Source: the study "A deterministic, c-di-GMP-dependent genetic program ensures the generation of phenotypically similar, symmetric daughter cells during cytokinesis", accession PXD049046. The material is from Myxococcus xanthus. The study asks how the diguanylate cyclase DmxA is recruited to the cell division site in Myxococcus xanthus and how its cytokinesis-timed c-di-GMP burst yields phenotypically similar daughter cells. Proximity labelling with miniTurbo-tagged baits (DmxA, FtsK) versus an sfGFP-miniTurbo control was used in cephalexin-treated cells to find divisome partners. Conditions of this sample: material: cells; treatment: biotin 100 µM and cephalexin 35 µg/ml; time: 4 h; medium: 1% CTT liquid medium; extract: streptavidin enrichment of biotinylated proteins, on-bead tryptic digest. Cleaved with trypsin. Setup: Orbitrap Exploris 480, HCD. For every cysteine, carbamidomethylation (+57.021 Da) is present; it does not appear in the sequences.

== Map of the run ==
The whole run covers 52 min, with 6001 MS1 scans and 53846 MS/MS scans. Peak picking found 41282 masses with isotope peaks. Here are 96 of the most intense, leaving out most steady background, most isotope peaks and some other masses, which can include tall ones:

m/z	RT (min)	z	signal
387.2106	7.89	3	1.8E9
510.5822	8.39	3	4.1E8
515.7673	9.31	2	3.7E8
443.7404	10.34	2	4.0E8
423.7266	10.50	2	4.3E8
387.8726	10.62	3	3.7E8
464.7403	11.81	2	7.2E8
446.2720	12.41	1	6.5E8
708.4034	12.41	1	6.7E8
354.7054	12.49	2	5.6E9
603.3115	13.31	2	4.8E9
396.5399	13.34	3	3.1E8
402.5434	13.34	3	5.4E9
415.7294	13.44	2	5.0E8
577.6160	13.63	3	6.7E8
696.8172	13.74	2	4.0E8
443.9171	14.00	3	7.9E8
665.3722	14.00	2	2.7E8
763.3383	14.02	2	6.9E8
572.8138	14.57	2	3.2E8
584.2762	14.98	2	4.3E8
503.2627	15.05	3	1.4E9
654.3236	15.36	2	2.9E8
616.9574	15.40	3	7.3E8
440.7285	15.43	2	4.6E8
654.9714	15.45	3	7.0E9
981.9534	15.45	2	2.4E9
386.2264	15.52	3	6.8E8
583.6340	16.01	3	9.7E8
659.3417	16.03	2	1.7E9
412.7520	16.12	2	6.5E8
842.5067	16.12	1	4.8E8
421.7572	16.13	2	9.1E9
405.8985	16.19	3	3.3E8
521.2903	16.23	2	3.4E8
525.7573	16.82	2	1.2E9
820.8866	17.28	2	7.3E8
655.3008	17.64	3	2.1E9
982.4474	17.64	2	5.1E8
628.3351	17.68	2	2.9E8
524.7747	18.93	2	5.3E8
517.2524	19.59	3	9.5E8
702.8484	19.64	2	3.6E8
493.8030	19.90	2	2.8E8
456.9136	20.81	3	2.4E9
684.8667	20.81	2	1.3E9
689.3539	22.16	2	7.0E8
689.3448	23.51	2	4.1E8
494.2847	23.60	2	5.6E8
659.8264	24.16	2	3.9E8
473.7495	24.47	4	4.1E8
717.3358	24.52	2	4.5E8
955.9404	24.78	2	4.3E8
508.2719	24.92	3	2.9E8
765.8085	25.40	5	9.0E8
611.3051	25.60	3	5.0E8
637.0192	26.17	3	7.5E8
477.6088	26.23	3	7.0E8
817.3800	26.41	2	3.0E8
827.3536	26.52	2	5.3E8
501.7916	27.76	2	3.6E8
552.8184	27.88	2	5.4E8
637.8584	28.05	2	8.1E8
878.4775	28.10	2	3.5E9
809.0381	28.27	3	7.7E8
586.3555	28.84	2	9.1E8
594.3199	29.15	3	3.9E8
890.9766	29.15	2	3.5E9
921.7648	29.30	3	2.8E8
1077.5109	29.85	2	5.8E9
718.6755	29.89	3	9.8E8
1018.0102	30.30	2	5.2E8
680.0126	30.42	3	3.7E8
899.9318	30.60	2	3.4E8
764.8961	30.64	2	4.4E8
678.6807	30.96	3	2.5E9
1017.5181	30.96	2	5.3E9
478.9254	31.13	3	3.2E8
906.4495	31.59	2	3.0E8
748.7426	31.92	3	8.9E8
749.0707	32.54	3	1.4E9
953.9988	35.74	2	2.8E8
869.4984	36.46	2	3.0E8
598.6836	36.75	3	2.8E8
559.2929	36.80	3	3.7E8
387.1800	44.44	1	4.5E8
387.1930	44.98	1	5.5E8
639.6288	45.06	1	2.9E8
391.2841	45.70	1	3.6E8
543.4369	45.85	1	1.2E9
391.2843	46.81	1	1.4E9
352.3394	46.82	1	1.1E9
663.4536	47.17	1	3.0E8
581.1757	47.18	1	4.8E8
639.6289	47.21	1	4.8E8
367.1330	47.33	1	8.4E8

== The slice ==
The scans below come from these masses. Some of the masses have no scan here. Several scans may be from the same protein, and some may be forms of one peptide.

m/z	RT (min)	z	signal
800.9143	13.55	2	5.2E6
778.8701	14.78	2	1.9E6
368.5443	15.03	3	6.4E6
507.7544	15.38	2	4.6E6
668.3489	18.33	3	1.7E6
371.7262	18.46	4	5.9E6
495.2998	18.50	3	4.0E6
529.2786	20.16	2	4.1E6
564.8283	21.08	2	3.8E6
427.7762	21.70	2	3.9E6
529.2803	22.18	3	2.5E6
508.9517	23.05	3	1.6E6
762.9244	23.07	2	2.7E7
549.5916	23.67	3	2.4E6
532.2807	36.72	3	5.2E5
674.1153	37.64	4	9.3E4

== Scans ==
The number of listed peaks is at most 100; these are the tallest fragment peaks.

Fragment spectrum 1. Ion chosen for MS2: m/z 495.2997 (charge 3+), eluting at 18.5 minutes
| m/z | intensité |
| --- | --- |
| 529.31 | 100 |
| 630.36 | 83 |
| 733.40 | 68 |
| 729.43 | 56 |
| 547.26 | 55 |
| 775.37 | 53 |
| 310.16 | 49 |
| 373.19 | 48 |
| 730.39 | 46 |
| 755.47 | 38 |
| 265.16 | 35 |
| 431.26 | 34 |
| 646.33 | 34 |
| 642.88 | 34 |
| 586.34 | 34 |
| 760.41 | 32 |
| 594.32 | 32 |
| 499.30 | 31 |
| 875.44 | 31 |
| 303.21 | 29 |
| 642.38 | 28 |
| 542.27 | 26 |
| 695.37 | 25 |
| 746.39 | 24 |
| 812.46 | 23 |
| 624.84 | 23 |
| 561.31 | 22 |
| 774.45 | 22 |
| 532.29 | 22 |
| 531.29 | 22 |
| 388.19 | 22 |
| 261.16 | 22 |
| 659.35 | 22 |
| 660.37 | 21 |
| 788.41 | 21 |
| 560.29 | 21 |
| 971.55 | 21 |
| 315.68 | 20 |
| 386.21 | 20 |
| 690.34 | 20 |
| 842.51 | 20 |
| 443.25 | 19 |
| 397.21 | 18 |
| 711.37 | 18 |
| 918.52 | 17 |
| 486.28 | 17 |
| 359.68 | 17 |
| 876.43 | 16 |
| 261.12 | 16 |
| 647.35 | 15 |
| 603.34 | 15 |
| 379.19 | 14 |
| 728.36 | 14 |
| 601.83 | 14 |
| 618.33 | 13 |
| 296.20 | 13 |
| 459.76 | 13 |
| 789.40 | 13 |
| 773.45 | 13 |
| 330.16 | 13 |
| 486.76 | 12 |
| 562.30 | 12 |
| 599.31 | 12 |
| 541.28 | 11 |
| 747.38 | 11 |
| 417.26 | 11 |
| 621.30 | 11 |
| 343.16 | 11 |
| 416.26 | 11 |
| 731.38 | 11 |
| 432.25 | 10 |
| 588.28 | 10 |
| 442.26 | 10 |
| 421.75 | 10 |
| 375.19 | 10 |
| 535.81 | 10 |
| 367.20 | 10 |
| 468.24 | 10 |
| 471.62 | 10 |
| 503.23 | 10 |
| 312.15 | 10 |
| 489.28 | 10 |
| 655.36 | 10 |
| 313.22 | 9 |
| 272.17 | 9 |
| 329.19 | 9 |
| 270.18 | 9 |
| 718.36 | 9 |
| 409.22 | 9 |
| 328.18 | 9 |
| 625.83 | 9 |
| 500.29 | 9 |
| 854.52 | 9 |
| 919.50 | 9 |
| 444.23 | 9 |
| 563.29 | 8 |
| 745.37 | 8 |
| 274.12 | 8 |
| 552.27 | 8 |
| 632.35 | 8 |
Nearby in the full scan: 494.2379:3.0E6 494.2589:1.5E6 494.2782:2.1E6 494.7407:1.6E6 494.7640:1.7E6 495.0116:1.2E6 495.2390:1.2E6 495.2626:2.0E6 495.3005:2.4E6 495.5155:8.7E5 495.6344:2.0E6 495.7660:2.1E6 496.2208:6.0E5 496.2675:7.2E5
Candidate sequences:
1. AKLTVEIVTPEKR (firm)
From: ATP synthase epsilon chain (atpC, Q1CX38)
Peak labels:
m/z 303.21: y2 +KR
m/z 432.25: y3 +E
m/z 529.31: y4 +P
m/z 265.16: y4^2
m/z 630.36: y5 +T
m/z 315.68: y5^2
m/z 729.43: y6 +V
m/z 842.51: y7 +I
m/z 421.75: y7^2
m/z 971.55: y8 +E
m/z 486.28: y8^2
m/z 535.81: y9^2 +V
m/z 586.34: y10^2 +T
m/z 642.88: y11^2 +L
m/z 313.22: b3 +AKL
m/z 642.38: b6 +TVE
m/z 755.47: b7 +I
m/z 296.20: b3-17
m/z 312.15: internal TVE-18
m/z 330.16: internal TVE
m/z 443.25: internal LTVE

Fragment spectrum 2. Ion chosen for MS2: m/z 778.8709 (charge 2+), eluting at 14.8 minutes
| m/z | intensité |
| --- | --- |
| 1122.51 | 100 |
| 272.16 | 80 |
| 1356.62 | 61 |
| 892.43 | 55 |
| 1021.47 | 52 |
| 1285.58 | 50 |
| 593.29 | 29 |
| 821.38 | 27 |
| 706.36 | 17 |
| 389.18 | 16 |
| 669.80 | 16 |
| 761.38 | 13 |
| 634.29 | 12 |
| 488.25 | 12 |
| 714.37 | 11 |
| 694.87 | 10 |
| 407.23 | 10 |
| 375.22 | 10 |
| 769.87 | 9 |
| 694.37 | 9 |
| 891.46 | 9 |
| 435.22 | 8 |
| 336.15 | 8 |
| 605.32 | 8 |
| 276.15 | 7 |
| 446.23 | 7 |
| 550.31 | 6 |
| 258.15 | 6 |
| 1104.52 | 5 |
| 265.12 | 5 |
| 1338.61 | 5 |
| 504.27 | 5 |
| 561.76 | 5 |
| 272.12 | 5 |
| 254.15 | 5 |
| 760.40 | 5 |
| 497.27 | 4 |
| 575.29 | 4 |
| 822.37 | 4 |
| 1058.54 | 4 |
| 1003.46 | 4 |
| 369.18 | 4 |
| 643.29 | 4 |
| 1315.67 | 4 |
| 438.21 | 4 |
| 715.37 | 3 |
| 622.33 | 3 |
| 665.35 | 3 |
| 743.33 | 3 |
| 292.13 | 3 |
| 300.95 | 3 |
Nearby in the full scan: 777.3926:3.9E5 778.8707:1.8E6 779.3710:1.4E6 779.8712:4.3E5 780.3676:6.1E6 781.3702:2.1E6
Candidate sequences:
1. SIAYTEADTTEVEK (firm)
From: Peptidase, S9B (Dipeptidyl peptidase IV) subfamily (MXAN_6038, Q1CZK0)
Peak labels:
m/z 276.15: y2 +EK
m/z 375.22: y3 +V
m/z 504.27: y4 +E
m/z 605.32: y5 +T
m/z 706.36: y6 +T
m/z 821.38: y7 +D
m/z 892.43: y8 +A
m/z 1021.47: y9 +E
m/z 1122.51: y10 +T
m/z 561.76: y10^2
m/z 1285.58: y11 +Y
m/z 643.29: y11^2
m/z 1356.62: y12 +A
m/z 272.16: b3 +SIA
m/z 435.22: b4 +Y
m/z 258.15: y2-18
m/z 438.21: y8-17^2
m/z 1003.46: y9-18
m/z 634.29: y11-18^2
m/z 1338.61: y12-18
m/z 669.80: y12-18^2
m/z 254.15: b3-18
m/z 407.23: a4
m/z 769.87: precursor-18^2
m/z 265.12: internal YT
m/z 336.15: internal AYT

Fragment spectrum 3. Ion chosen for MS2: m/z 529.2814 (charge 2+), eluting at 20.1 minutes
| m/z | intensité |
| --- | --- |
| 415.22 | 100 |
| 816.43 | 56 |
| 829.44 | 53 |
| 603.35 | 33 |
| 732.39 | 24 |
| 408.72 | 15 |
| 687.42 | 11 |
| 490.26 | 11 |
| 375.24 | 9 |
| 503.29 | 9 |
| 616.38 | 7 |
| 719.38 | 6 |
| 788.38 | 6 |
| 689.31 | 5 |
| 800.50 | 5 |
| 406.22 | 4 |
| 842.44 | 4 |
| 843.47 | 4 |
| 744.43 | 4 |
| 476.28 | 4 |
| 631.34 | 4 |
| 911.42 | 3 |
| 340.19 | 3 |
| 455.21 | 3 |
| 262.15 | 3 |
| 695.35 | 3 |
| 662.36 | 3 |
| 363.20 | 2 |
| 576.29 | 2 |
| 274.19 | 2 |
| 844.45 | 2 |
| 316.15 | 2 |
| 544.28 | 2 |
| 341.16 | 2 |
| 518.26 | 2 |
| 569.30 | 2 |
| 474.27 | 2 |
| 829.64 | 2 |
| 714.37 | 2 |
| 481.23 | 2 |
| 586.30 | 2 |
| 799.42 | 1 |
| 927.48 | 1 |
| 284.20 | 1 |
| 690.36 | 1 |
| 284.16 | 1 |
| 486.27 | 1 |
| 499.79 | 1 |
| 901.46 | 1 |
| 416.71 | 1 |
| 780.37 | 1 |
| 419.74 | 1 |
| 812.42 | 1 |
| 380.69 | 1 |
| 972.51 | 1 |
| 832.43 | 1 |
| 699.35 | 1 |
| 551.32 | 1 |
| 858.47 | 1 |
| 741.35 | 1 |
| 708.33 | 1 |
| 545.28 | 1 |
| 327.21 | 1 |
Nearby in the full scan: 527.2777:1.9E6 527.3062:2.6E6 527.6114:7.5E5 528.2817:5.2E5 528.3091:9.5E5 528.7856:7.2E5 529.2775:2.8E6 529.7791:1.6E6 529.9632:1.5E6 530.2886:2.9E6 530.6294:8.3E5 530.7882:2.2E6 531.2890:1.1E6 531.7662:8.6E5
Candidate sequences:
1. EVPEIDLSR (tentative)
2. EVPELDLSR (tentative)
I/L variants: identical fragment masses.
From: Peptidase, S9B (Dipeptidyl peptidase IV) subfamily (MXAN_6038, Q1CZK0)
Peak labels (best match):
m/z 262.15: y2 +SR
m/z 375.24: y3 +L
m/z 490.26: y4 +D
m/z 603.35: y5 +I
m/z 732.39: y6 +E
m/z 829.44: y7 +P
m/z 415.22: y7^2
m/z 455.21: b4
m/z 714.37: y6-18
m/z 406.22: y7-18^2
m/z 316.15: internal DLS
m/z 340.19: internal PEI
Probably co-isolated: TTDKQDVLAINTIR, 3+, precursor 529.96. Ions: y4 503.29, y5 616.38, y6 687.42, b6 689.31, b7 788.38, b8 901.46

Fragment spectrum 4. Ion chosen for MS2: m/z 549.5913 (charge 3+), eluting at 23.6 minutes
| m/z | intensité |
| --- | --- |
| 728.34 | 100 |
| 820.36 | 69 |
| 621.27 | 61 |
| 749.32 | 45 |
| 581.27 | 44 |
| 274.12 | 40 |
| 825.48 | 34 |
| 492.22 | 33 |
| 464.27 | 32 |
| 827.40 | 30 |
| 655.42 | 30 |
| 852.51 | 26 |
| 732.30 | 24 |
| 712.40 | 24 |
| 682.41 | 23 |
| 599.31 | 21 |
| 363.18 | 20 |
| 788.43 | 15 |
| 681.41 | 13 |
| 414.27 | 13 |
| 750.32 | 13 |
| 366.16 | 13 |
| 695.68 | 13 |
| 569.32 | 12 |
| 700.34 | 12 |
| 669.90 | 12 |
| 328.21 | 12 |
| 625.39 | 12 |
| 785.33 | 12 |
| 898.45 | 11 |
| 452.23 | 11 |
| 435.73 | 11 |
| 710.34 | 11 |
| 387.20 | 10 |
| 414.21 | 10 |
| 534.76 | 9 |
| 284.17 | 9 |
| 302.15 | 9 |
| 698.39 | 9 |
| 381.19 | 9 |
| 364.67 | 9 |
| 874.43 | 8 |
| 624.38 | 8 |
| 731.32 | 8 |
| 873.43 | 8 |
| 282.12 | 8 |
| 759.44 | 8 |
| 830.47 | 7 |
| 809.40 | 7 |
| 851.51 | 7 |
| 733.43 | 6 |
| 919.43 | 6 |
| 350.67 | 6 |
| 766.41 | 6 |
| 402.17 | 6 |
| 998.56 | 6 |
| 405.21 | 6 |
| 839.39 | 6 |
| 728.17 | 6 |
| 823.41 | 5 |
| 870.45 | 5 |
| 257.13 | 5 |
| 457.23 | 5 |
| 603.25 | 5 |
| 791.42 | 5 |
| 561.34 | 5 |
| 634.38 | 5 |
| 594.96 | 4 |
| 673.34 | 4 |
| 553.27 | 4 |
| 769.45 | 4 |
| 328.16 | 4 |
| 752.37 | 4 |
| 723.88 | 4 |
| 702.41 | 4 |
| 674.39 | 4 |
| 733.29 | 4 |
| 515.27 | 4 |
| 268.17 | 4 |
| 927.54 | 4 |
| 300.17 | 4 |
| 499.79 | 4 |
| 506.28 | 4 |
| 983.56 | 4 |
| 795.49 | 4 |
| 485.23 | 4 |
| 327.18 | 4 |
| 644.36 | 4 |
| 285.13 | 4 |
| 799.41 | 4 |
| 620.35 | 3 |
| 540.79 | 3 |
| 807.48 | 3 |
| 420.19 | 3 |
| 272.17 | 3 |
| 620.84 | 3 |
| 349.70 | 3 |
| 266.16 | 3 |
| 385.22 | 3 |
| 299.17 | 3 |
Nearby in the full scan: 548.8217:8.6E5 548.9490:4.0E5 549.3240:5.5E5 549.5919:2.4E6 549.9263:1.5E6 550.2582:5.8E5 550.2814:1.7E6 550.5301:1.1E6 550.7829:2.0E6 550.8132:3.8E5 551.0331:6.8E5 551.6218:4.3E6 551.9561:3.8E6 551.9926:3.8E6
Candidate sequences:
1. SHGVAEFVAQEEMGR (firm)
From: Peptidase, S9B (Dipeptidyl peptidase IV) subfamily (MXAN_6038, Q1CZK0)
Peak labels:
m/z 363.18: y3 +MGR
m/z 492.22: y4 +E
m/z 621.27: y5 +E
m/z 749.32: y6 +Q
m/z 820.36: y7 +A
m/z 919.43: y8 +V
m/z 282.12: b3 +SHG
m/z 381.19: b4 +V
m/z 452.23: b5 +A
m/z 581.27: b6 +E
m/z 728.34: b7 +F
m/z 364.67: b7^2
m/z 827.40: b8 +V
m/z 414.21: b8^2
m/z 898.45: b9 +A
m/z 603.25: y5-18
m/z 731.32: y6-18
m/z 732.30: y6-17
m/z 366.16: y6-18^2
m/z 402.17: y7-17^2
m/z 809.40: b8-18
m/z 405.21: b8-18^2
m/z 700.34: a7
m/z 799.41: a8
m/z 870.45: a9
Probably co-isolated: IMGIGPAPAIR, 2+, precursor 548.32. Ions: b3 302.15, y6 624.38, y7 681.41, y9 851.51

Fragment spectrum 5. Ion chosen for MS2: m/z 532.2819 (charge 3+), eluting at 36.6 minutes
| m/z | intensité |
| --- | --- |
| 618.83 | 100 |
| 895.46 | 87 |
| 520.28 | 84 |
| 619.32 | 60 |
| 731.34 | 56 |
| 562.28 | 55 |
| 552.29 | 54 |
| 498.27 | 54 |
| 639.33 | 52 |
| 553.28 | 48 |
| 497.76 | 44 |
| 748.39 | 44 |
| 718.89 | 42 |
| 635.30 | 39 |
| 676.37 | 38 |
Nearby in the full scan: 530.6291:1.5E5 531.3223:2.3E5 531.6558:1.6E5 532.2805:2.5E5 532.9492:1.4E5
Candidate sequences:
1. SASLLEVFLDHAHR (firm)
From: Long-chain fatty acid--CoA ligase (BHS09_35875, A0AAE6KVW2)
Peak labels:
m/z 520.28: y4
m/z 635.30: y5 +D
m/z 748.39: y6 +L
m/z 895.46: y7 +F
m/z 497.76: y8^2 +V
m/z 562.28: y9^2 +E
m/z 618.83: y10^2 +L
m/z 718.89: y12^2 +SL
m/z 553.28: y9-18^2

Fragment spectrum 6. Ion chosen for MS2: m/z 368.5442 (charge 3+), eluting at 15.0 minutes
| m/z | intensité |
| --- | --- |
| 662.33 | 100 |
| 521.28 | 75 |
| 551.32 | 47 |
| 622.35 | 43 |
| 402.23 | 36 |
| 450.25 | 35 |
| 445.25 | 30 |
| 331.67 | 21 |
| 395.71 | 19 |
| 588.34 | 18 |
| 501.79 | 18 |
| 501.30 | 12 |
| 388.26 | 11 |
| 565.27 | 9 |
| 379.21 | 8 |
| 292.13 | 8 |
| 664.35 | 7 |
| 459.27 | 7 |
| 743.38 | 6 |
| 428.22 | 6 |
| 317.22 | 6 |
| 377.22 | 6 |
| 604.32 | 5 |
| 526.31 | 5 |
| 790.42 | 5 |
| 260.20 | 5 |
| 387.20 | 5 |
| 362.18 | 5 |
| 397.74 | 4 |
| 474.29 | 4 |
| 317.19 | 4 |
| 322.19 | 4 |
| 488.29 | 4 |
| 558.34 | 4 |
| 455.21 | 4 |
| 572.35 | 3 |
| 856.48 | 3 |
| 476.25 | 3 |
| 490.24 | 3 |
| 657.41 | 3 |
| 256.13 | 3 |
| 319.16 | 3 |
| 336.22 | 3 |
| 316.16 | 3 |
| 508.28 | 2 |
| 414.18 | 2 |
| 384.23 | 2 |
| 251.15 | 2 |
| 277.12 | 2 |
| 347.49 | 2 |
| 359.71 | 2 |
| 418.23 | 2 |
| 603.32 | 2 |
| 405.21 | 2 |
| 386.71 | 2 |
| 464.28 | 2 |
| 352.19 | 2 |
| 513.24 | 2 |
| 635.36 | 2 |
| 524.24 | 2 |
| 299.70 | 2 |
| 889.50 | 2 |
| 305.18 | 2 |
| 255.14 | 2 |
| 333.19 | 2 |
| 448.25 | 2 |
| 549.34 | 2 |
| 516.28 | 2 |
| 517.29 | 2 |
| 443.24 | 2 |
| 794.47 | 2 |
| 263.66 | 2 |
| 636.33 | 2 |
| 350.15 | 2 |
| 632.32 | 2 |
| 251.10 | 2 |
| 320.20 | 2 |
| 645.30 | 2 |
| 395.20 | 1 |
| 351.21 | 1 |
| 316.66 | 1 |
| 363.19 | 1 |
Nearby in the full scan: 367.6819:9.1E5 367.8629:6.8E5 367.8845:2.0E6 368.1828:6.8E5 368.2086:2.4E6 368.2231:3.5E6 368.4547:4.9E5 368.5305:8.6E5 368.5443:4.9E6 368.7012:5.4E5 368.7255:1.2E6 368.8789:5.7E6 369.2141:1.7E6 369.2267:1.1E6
Candidate sequences:
1. TLVKPDAGFR (firm)
From: Peptidase, S9B (Dipeptidyl peptidase IV) subfamily (MXAN_6038, Q1CZK0)
Peak labels:
m/z 322.19: y2 +FR
m/z 379.21: y3 +G
m/z 450.25: y4 +A
m/z 565.27: y5 +D
m/z 662.33: y6 +P
m/z 331.67: y6^2
m/z 790.42: y7 +K
m/z 395.71: y7^2
m/z 889.50: y8 +V
m/z 445.25: y8^2
m/z 501.79: y9^2 +L
m/z 362.18: y3-17
m/z 645.30: y6-17
m/z 386.71: y7-18^2
m/z 387.20: y7-17^2

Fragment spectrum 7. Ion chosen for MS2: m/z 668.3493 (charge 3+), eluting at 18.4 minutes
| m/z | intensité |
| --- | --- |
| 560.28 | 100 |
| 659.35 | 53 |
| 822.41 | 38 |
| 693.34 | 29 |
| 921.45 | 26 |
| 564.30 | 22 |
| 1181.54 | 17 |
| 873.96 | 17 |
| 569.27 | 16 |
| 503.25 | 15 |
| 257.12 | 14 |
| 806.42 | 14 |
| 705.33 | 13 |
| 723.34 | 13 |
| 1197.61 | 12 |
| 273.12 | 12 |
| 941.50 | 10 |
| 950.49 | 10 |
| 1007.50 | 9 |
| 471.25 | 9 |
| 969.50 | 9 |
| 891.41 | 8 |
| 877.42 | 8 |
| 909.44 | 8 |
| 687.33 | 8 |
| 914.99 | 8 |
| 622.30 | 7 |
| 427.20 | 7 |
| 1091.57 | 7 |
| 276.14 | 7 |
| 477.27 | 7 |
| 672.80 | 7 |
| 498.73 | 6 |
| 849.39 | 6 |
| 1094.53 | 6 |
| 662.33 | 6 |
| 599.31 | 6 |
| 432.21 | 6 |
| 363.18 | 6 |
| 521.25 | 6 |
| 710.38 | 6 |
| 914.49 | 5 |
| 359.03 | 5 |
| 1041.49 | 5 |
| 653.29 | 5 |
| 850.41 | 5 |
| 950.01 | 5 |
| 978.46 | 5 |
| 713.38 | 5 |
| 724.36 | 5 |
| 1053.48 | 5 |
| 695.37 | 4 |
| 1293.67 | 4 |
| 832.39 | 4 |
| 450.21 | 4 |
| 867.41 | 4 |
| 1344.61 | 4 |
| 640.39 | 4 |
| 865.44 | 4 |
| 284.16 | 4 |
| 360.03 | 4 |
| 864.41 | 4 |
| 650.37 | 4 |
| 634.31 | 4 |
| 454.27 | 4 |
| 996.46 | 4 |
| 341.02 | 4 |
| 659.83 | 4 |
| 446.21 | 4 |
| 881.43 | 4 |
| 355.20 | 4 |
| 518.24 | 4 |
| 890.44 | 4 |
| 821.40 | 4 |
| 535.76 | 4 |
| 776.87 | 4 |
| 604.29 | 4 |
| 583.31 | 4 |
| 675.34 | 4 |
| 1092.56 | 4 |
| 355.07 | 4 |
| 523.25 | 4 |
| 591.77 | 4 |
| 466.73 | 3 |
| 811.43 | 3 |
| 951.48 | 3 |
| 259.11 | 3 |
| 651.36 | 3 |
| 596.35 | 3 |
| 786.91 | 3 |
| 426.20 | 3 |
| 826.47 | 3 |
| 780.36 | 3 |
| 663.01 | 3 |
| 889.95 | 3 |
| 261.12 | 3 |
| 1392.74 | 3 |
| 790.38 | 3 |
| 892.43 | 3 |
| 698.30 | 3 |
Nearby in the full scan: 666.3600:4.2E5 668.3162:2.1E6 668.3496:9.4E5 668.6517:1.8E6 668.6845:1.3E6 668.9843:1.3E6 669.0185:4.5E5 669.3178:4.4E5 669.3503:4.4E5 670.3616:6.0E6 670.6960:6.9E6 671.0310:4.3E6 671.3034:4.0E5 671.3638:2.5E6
Candidate sequences:
1. AGGAPEKVTTGLDIESGSVSK (firm)
From: Peptidase, S9B (Dipeptidyl peptidase IV) subfamily (MXAN_6038, Q1CZK0)
Peak labels:
m/z 477.27: y5
m/z 564.30: y6 +S
m/z 693.34: y7 +E
m/z 806.42: y8 +I
m/z 921.45: y9 +D
m/z 1091.57: y11 +GL
m/z 1293.67: y13 +TT
m/z 1392.74: y14 +V
m/z 873.96: y17^2 +PEK
m/z 257.12: b4
m/z 710.38: b8
m/z 811.43: b9 +T
m/z 969.50: b11 +TG
m/z 1197.61: b13 +LD
m/z 599.31: b13^2
m/z 675.34: y7-18
m/z 865.44: y17-17^2
m/z 951.48: b11-18
m/z 941.50: a11
m/z 355.20: internal PEK

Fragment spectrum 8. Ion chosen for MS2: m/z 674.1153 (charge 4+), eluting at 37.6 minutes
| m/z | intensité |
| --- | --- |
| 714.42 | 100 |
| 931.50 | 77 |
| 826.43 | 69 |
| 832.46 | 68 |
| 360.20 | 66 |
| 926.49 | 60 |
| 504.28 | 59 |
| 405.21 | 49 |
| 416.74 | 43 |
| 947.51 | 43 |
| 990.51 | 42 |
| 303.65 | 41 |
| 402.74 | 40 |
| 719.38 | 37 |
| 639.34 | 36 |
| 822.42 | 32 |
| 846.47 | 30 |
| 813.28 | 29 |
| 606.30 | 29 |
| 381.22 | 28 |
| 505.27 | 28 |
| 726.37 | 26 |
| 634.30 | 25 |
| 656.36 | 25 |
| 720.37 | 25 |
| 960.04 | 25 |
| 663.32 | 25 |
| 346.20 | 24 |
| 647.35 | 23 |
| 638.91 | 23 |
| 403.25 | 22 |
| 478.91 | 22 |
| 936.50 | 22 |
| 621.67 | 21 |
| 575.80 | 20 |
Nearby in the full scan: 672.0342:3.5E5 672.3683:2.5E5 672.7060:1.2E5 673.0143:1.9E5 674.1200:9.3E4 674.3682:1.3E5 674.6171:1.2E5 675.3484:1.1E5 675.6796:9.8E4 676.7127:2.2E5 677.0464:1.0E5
Candidate sequences:
1. AGKPHDLLPLSGLTHMVPDPLVTER (good)
From: Peptidase, S9B (Dipeptidyl peptidase IV) subfamily (MXAN_6038, Q1CZK0)
Peak labels:
m/z 405.21: y3 +TER
m/z 504.28: y4 +V
m/z 714.42: y6 +PL
m/z 926.49: y8 +PD
m/z 647.35: y11^2 +HMV
m/z 826.43: y15^2
m/z 931.50: y17^2 +PL
m/z 656.36: y24^4
m/z 606.30: b6
m/z 303.65: b6^2
m/z 719.38: b7 +L
m/z 360.20: b7^2
m/z 832.46: b8 +L
m/z 416.74: b8^2
m/z 990.51: b19^2

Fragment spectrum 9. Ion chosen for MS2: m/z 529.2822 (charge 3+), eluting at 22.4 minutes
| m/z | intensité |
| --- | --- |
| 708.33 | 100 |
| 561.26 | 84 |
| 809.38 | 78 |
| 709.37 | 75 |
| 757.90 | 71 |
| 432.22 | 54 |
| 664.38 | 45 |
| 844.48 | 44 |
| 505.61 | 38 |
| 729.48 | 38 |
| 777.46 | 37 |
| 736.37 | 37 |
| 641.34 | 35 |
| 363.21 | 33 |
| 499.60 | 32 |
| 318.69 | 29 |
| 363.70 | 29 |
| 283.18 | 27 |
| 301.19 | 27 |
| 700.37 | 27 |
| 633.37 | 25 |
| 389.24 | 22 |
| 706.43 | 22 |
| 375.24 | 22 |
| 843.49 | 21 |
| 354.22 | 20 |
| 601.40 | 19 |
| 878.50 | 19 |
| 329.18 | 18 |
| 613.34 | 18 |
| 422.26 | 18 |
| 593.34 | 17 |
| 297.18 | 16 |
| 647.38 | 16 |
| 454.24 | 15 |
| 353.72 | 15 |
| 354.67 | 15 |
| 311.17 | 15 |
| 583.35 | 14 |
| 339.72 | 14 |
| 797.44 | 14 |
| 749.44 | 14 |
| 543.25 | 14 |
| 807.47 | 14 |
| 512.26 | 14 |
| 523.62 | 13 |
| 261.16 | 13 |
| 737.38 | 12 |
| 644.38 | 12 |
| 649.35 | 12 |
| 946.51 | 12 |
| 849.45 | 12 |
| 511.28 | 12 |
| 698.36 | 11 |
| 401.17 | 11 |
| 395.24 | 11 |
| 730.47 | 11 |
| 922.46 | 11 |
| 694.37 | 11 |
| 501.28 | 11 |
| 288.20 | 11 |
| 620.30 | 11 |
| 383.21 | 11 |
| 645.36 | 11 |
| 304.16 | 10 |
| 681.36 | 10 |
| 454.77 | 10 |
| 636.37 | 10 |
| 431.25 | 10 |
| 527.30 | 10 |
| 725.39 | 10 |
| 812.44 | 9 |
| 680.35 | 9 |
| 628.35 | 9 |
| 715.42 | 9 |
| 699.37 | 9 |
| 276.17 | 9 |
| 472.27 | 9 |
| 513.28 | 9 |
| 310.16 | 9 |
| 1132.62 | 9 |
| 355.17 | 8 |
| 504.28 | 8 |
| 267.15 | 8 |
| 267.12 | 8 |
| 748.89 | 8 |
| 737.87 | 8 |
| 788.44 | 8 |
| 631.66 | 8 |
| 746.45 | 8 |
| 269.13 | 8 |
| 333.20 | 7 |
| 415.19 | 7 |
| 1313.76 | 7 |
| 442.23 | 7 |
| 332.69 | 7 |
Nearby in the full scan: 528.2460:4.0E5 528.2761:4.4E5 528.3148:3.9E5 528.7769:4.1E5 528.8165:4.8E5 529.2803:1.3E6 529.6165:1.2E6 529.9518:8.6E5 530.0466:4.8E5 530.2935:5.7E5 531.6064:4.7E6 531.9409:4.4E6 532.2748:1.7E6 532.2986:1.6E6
Candidate sequences:
1. APERPLLTFEQER (firm)
From: Long-chain fatty acid--CoA ligase (BHS09_35875, A0AAE6KVW2)
Peak labels:
m/z 304.16: y2 +ER
m/z 432.22: y3 +Q
m/z 561.26: y4 +E
m/z 708.33: y5 +F
m/z 354.67: y5^2
m/z 809.38: y6 +T
m/z 922.46: y7 +L
m/z 1132.62: y9 +PL
m/z 709.37: y11^2 +ER
m/z 757.90: y12^2 +P
m/z 505.61: y12^3
m/z 454.24: b4
m/z 664.38: b6 +PL
m/z 332.69: b6^2
m/z 777.46: b7 +L
m/z 389.24: b7^2
m/z 878.50: b8 +T
m/z 513.28: b9^2 +F
m/z 415.19: y3-17
m/z 543.25: y4-18
m/z 700.37: y11-18^2
m/z 748.89: y12-18^2
m/z 267.15: b5-18^2
m/z 431.25: b8-17^2
m/z 504.28: b9-18^2
m/z 523.62: precursor-17^3
m/z 593.34: internal PERPL
m/z 706.43: internal PERPLL

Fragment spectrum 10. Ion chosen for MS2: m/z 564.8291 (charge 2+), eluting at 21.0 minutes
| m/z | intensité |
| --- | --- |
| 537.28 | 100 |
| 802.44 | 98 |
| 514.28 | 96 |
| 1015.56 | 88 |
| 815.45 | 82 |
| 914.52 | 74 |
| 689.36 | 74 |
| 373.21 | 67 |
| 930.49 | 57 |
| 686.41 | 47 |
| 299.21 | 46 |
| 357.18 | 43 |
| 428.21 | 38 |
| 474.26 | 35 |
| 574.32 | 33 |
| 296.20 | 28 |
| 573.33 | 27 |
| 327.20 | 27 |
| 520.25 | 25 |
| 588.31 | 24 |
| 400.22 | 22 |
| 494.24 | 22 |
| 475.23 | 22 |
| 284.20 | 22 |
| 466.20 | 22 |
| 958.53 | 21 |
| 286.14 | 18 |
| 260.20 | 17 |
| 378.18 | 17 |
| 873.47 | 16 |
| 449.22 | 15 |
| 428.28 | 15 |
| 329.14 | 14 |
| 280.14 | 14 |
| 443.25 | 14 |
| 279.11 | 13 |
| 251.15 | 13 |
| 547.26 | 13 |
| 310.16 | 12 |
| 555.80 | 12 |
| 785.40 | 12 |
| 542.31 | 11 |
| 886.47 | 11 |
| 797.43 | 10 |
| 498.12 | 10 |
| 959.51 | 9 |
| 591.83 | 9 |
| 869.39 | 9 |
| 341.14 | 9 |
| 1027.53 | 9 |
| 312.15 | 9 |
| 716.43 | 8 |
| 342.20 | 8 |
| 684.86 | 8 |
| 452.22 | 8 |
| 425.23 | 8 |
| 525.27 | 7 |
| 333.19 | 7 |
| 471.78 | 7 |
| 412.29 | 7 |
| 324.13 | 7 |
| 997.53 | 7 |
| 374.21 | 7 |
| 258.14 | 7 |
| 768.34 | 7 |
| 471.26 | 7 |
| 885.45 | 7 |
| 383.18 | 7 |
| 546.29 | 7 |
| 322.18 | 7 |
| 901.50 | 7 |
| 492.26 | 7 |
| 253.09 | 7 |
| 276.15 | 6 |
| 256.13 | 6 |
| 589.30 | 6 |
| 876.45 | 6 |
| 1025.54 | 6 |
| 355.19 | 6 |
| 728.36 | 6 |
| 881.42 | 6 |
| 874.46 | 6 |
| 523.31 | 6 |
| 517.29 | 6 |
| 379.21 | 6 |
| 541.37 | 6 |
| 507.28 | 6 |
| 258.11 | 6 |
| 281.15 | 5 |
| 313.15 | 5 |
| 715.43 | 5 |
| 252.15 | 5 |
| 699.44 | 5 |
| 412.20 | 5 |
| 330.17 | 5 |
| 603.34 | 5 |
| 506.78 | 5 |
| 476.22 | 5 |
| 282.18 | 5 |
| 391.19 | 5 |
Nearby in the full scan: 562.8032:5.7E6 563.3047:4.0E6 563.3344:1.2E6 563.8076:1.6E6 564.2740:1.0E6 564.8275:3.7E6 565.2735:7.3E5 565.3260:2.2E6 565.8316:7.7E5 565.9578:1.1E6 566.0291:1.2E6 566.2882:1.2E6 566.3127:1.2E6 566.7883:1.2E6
Candidate sequences:
1. LTVEIVTPEK (firm)
From: ATP synthase epsilon chain (atpC, Q1CX38)
Peak labels:
m/z 276.15: y2 +EK
m/z 373.21: y3 +P
m/z 474.26: y4 +T
m/z 573.33: y5 +V
m/z 686.41: y6 +I
m/z 815.45: y7 +E
m/z 914.52: y8 +V
m/z 1015.56: y9 +T
m/z 443.25: b4
m/z 258.14: y2-18
m/z 355.19: y3-18
m/z 797.43: y7-18
m/z 296.20: b3-18
m/z 425.23: b4-18
m/z 312.15: internal TVE-18
m/z 330.17: internal TVE
m/z 342.20: internal VEI
Probably co-isolated: IGGVLTLNADR, 2+, precursor 564.82. Ions: b4 327.20, y4 475.23, y5 588.31, y6 689.36, y7 802.44, y9 958.53

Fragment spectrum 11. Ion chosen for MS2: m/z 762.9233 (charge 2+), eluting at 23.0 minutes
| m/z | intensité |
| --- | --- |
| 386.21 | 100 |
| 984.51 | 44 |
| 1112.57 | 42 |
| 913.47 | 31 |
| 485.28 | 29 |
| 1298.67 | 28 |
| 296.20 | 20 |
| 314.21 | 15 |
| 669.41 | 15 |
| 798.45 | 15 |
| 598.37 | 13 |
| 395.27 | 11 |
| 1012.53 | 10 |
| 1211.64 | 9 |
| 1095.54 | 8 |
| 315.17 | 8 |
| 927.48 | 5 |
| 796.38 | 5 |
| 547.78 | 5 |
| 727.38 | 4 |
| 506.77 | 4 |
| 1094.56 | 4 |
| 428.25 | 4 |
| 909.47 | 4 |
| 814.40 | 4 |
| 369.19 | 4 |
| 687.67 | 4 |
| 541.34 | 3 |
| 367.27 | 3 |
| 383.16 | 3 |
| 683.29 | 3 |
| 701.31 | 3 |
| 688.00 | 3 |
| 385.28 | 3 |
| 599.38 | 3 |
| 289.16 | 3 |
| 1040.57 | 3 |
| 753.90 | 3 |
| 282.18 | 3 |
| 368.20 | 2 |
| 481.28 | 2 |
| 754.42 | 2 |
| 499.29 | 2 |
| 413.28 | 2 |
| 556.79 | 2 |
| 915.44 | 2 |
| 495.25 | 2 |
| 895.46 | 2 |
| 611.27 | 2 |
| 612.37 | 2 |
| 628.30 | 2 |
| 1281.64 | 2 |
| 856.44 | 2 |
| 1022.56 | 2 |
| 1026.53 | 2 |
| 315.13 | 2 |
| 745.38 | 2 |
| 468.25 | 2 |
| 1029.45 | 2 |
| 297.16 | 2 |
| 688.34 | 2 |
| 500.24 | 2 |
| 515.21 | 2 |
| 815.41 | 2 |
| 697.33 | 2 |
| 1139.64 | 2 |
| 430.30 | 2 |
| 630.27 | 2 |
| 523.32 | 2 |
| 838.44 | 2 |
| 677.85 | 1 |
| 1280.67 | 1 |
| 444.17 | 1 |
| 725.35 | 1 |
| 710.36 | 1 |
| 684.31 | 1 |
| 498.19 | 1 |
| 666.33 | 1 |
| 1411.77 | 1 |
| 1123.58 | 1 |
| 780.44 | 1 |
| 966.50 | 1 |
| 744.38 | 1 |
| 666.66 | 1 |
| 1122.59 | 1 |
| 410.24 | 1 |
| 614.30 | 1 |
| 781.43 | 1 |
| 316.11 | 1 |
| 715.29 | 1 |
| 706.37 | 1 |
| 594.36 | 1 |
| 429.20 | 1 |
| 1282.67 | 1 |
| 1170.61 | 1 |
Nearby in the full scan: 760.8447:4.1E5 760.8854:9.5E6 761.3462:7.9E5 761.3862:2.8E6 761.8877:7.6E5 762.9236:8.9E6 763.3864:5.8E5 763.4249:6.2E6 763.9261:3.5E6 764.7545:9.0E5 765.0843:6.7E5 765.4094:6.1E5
Candidate sequences:
1. ILSVQADEAIVPGGR (firm)
From: ATP synthase epsilon chain (atpC, Q1CX38)
Peak labels:
m/z 289.16: y3 +GGR
m/z 386.21: y4 +P
m/z 485.28: y5 +V
m/z 598.37: y6 +I
m/z 669.41: y7 +A
m/z 798.45: y8 +E
m/z 913.47: y9 +D
m/z 984.51: y10 +A
m/z 1112.57: y11 +Q
m/z 556.79: y11^2
m/z 1211.64: y12 +V
m/z 1298.67: y13 +S
m/z 314.21: b3 +ILS
m/z 413.28: b4 +V
m/z 541.34: b5 +Q
m/z 612.37: b6 +A
m/z 856.44: b8 +DE
m/z 927.48: b9 +A
m/z 1040.57: b10 +I
m/z 369.19: y4-17
m/z 468.25: y5-17
m/z 780.44: y8-18
m/z 781.43: y8-17
m/z 895.46: y9-18
m/z 966.50: y10-18
m/z 1094.56: y11-18
m/z 1095.54: y11-17
m/z 547.78: y11-18^2
m/z 1281.64: y13-17
m/z 296.20: b3-18
m/z 395.27: b4-18
m/z 523.32: b5-18
m/z 594.36: b6-18
m/z 838.44: b8-18
m/z 909.47: b9-18
m/z 1022.56: b10-18
m/z 385.28: a4
m/z 297.16: internal SVQ-18
m/z 315.13: internal QAD
m/z 315.17: internal SVQ
m/z 316.11: internal ADE
m/z 428.25: internal LSVQ
m/z 429.20: internal DEAI
m/z 444.17: internal QADE

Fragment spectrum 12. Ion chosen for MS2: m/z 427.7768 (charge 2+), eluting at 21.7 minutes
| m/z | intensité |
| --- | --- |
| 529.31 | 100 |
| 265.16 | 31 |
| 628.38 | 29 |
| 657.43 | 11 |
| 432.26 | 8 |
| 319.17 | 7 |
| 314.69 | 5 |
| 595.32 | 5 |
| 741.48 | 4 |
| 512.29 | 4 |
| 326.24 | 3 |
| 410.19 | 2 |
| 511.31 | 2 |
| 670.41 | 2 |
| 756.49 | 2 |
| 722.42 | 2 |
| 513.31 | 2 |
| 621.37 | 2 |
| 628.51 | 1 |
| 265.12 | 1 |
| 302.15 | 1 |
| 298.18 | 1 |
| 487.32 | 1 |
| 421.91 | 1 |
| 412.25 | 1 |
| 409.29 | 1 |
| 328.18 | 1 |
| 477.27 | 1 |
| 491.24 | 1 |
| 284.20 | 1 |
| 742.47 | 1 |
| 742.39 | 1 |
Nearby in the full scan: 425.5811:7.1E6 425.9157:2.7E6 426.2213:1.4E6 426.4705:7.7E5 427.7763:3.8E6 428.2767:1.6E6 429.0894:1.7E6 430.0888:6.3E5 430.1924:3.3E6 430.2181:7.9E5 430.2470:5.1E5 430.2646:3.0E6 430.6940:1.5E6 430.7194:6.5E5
Candidate sequences:
1. LLVPLSGR (firm)
From: Peptidase, S9B (Dipeptidyl peptidase IV) subfamily (MXAN_6038, Q1CZK0)
Peak labels:
m/z 319.17: y3 +SGR
m/z 432.26: y4 +L
m/z 529.31: y5 +P
m/z 265.16: y5^2
m/z 628.38: y6 +V
m/z 314.69: y6^2
m/z 326.24: b3 +LLV
m/z 302.15: y3-17
m/z 512.29: y5-17
m/z 298.18: internal PLS

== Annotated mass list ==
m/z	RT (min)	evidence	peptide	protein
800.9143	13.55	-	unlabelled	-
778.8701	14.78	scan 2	SIAYTEADTTEVEK	Peptidase, S9B (Dipeptidyl peptidase IV) subfamily (Q1CZK0)
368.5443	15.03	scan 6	TLVKPDAGFR	Peptidase, S9B (Dipeptidyl peptidase IV) subfamily (Q1CZK0)
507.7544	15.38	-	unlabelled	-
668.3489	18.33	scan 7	AGGAPEKVTTGLDIESGSVSK	Peptidase, S9B (Dipeptidyl peptidase IV) subfamily (Q1CZK0)
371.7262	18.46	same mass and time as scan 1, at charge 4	AKLTVEIVTPEKR	atpC
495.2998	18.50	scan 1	AKLTVEIVTPEKR	atpC
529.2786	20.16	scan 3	EVPEIDLSR (I or L uncertain)	Peptidase, S9B (Dipeptidyl peptidase IV) subfamily (Q1CZK0)
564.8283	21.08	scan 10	LTVEIVTPEK	atpC
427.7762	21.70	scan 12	LLVPLSGR	Peptidase, S9B (Dipeptidyl peptidase IV) subfamily (Q1CZK0)
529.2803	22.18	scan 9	APERPLLTFEQER	Long-chain fatty acid--CoA ligase (A0AAE6KVW2)
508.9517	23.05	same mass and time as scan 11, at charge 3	ILSVQADEAIVPGGR	atpC
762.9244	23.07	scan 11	ILSVQADEAIVPGGR	atpC
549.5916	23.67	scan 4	SHGVAEFVAQEEMGR	Peptidase, S9B (Dipeptidyl peptidase IV) subfamily (Q1CZK0)
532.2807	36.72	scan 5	SASLLEVFLDHAHR	Long-chain fatty acid--CoA ligase (A0AAE6KVW2)
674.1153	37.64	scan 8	AGKPHDLLPLSGLTHMVPDPLVTER	Peptidase, S9B (Dipeptidyl peptidase IV) subfamily (Q1CZK0)

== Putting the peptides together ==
- Scans 1, 10 and 11: 3 peptides of ATP synthase epsilon chain (atpC, Q1CX38). These scans cover residues 2-29 of its 136 residues.
- Scans 2, 3, 4, 6, 7, 8 and 12: 7 peptides of Peptidase, S9B (Dipeptidyl peptidase IV) subfamily (MXAN_6038, Q1CZK0). These scans cover residues 134-141, 203-217, 229-242, 382-391, 421-441, 587-595 and 697-721 of its 734 residues.
- Scans 5 and 9: 2 peptides of Long-chain fatty acid--CoA ligase (BHS09_35875, A0AAE6KVW2). These scans cover residues 2-28 of its 522 residues.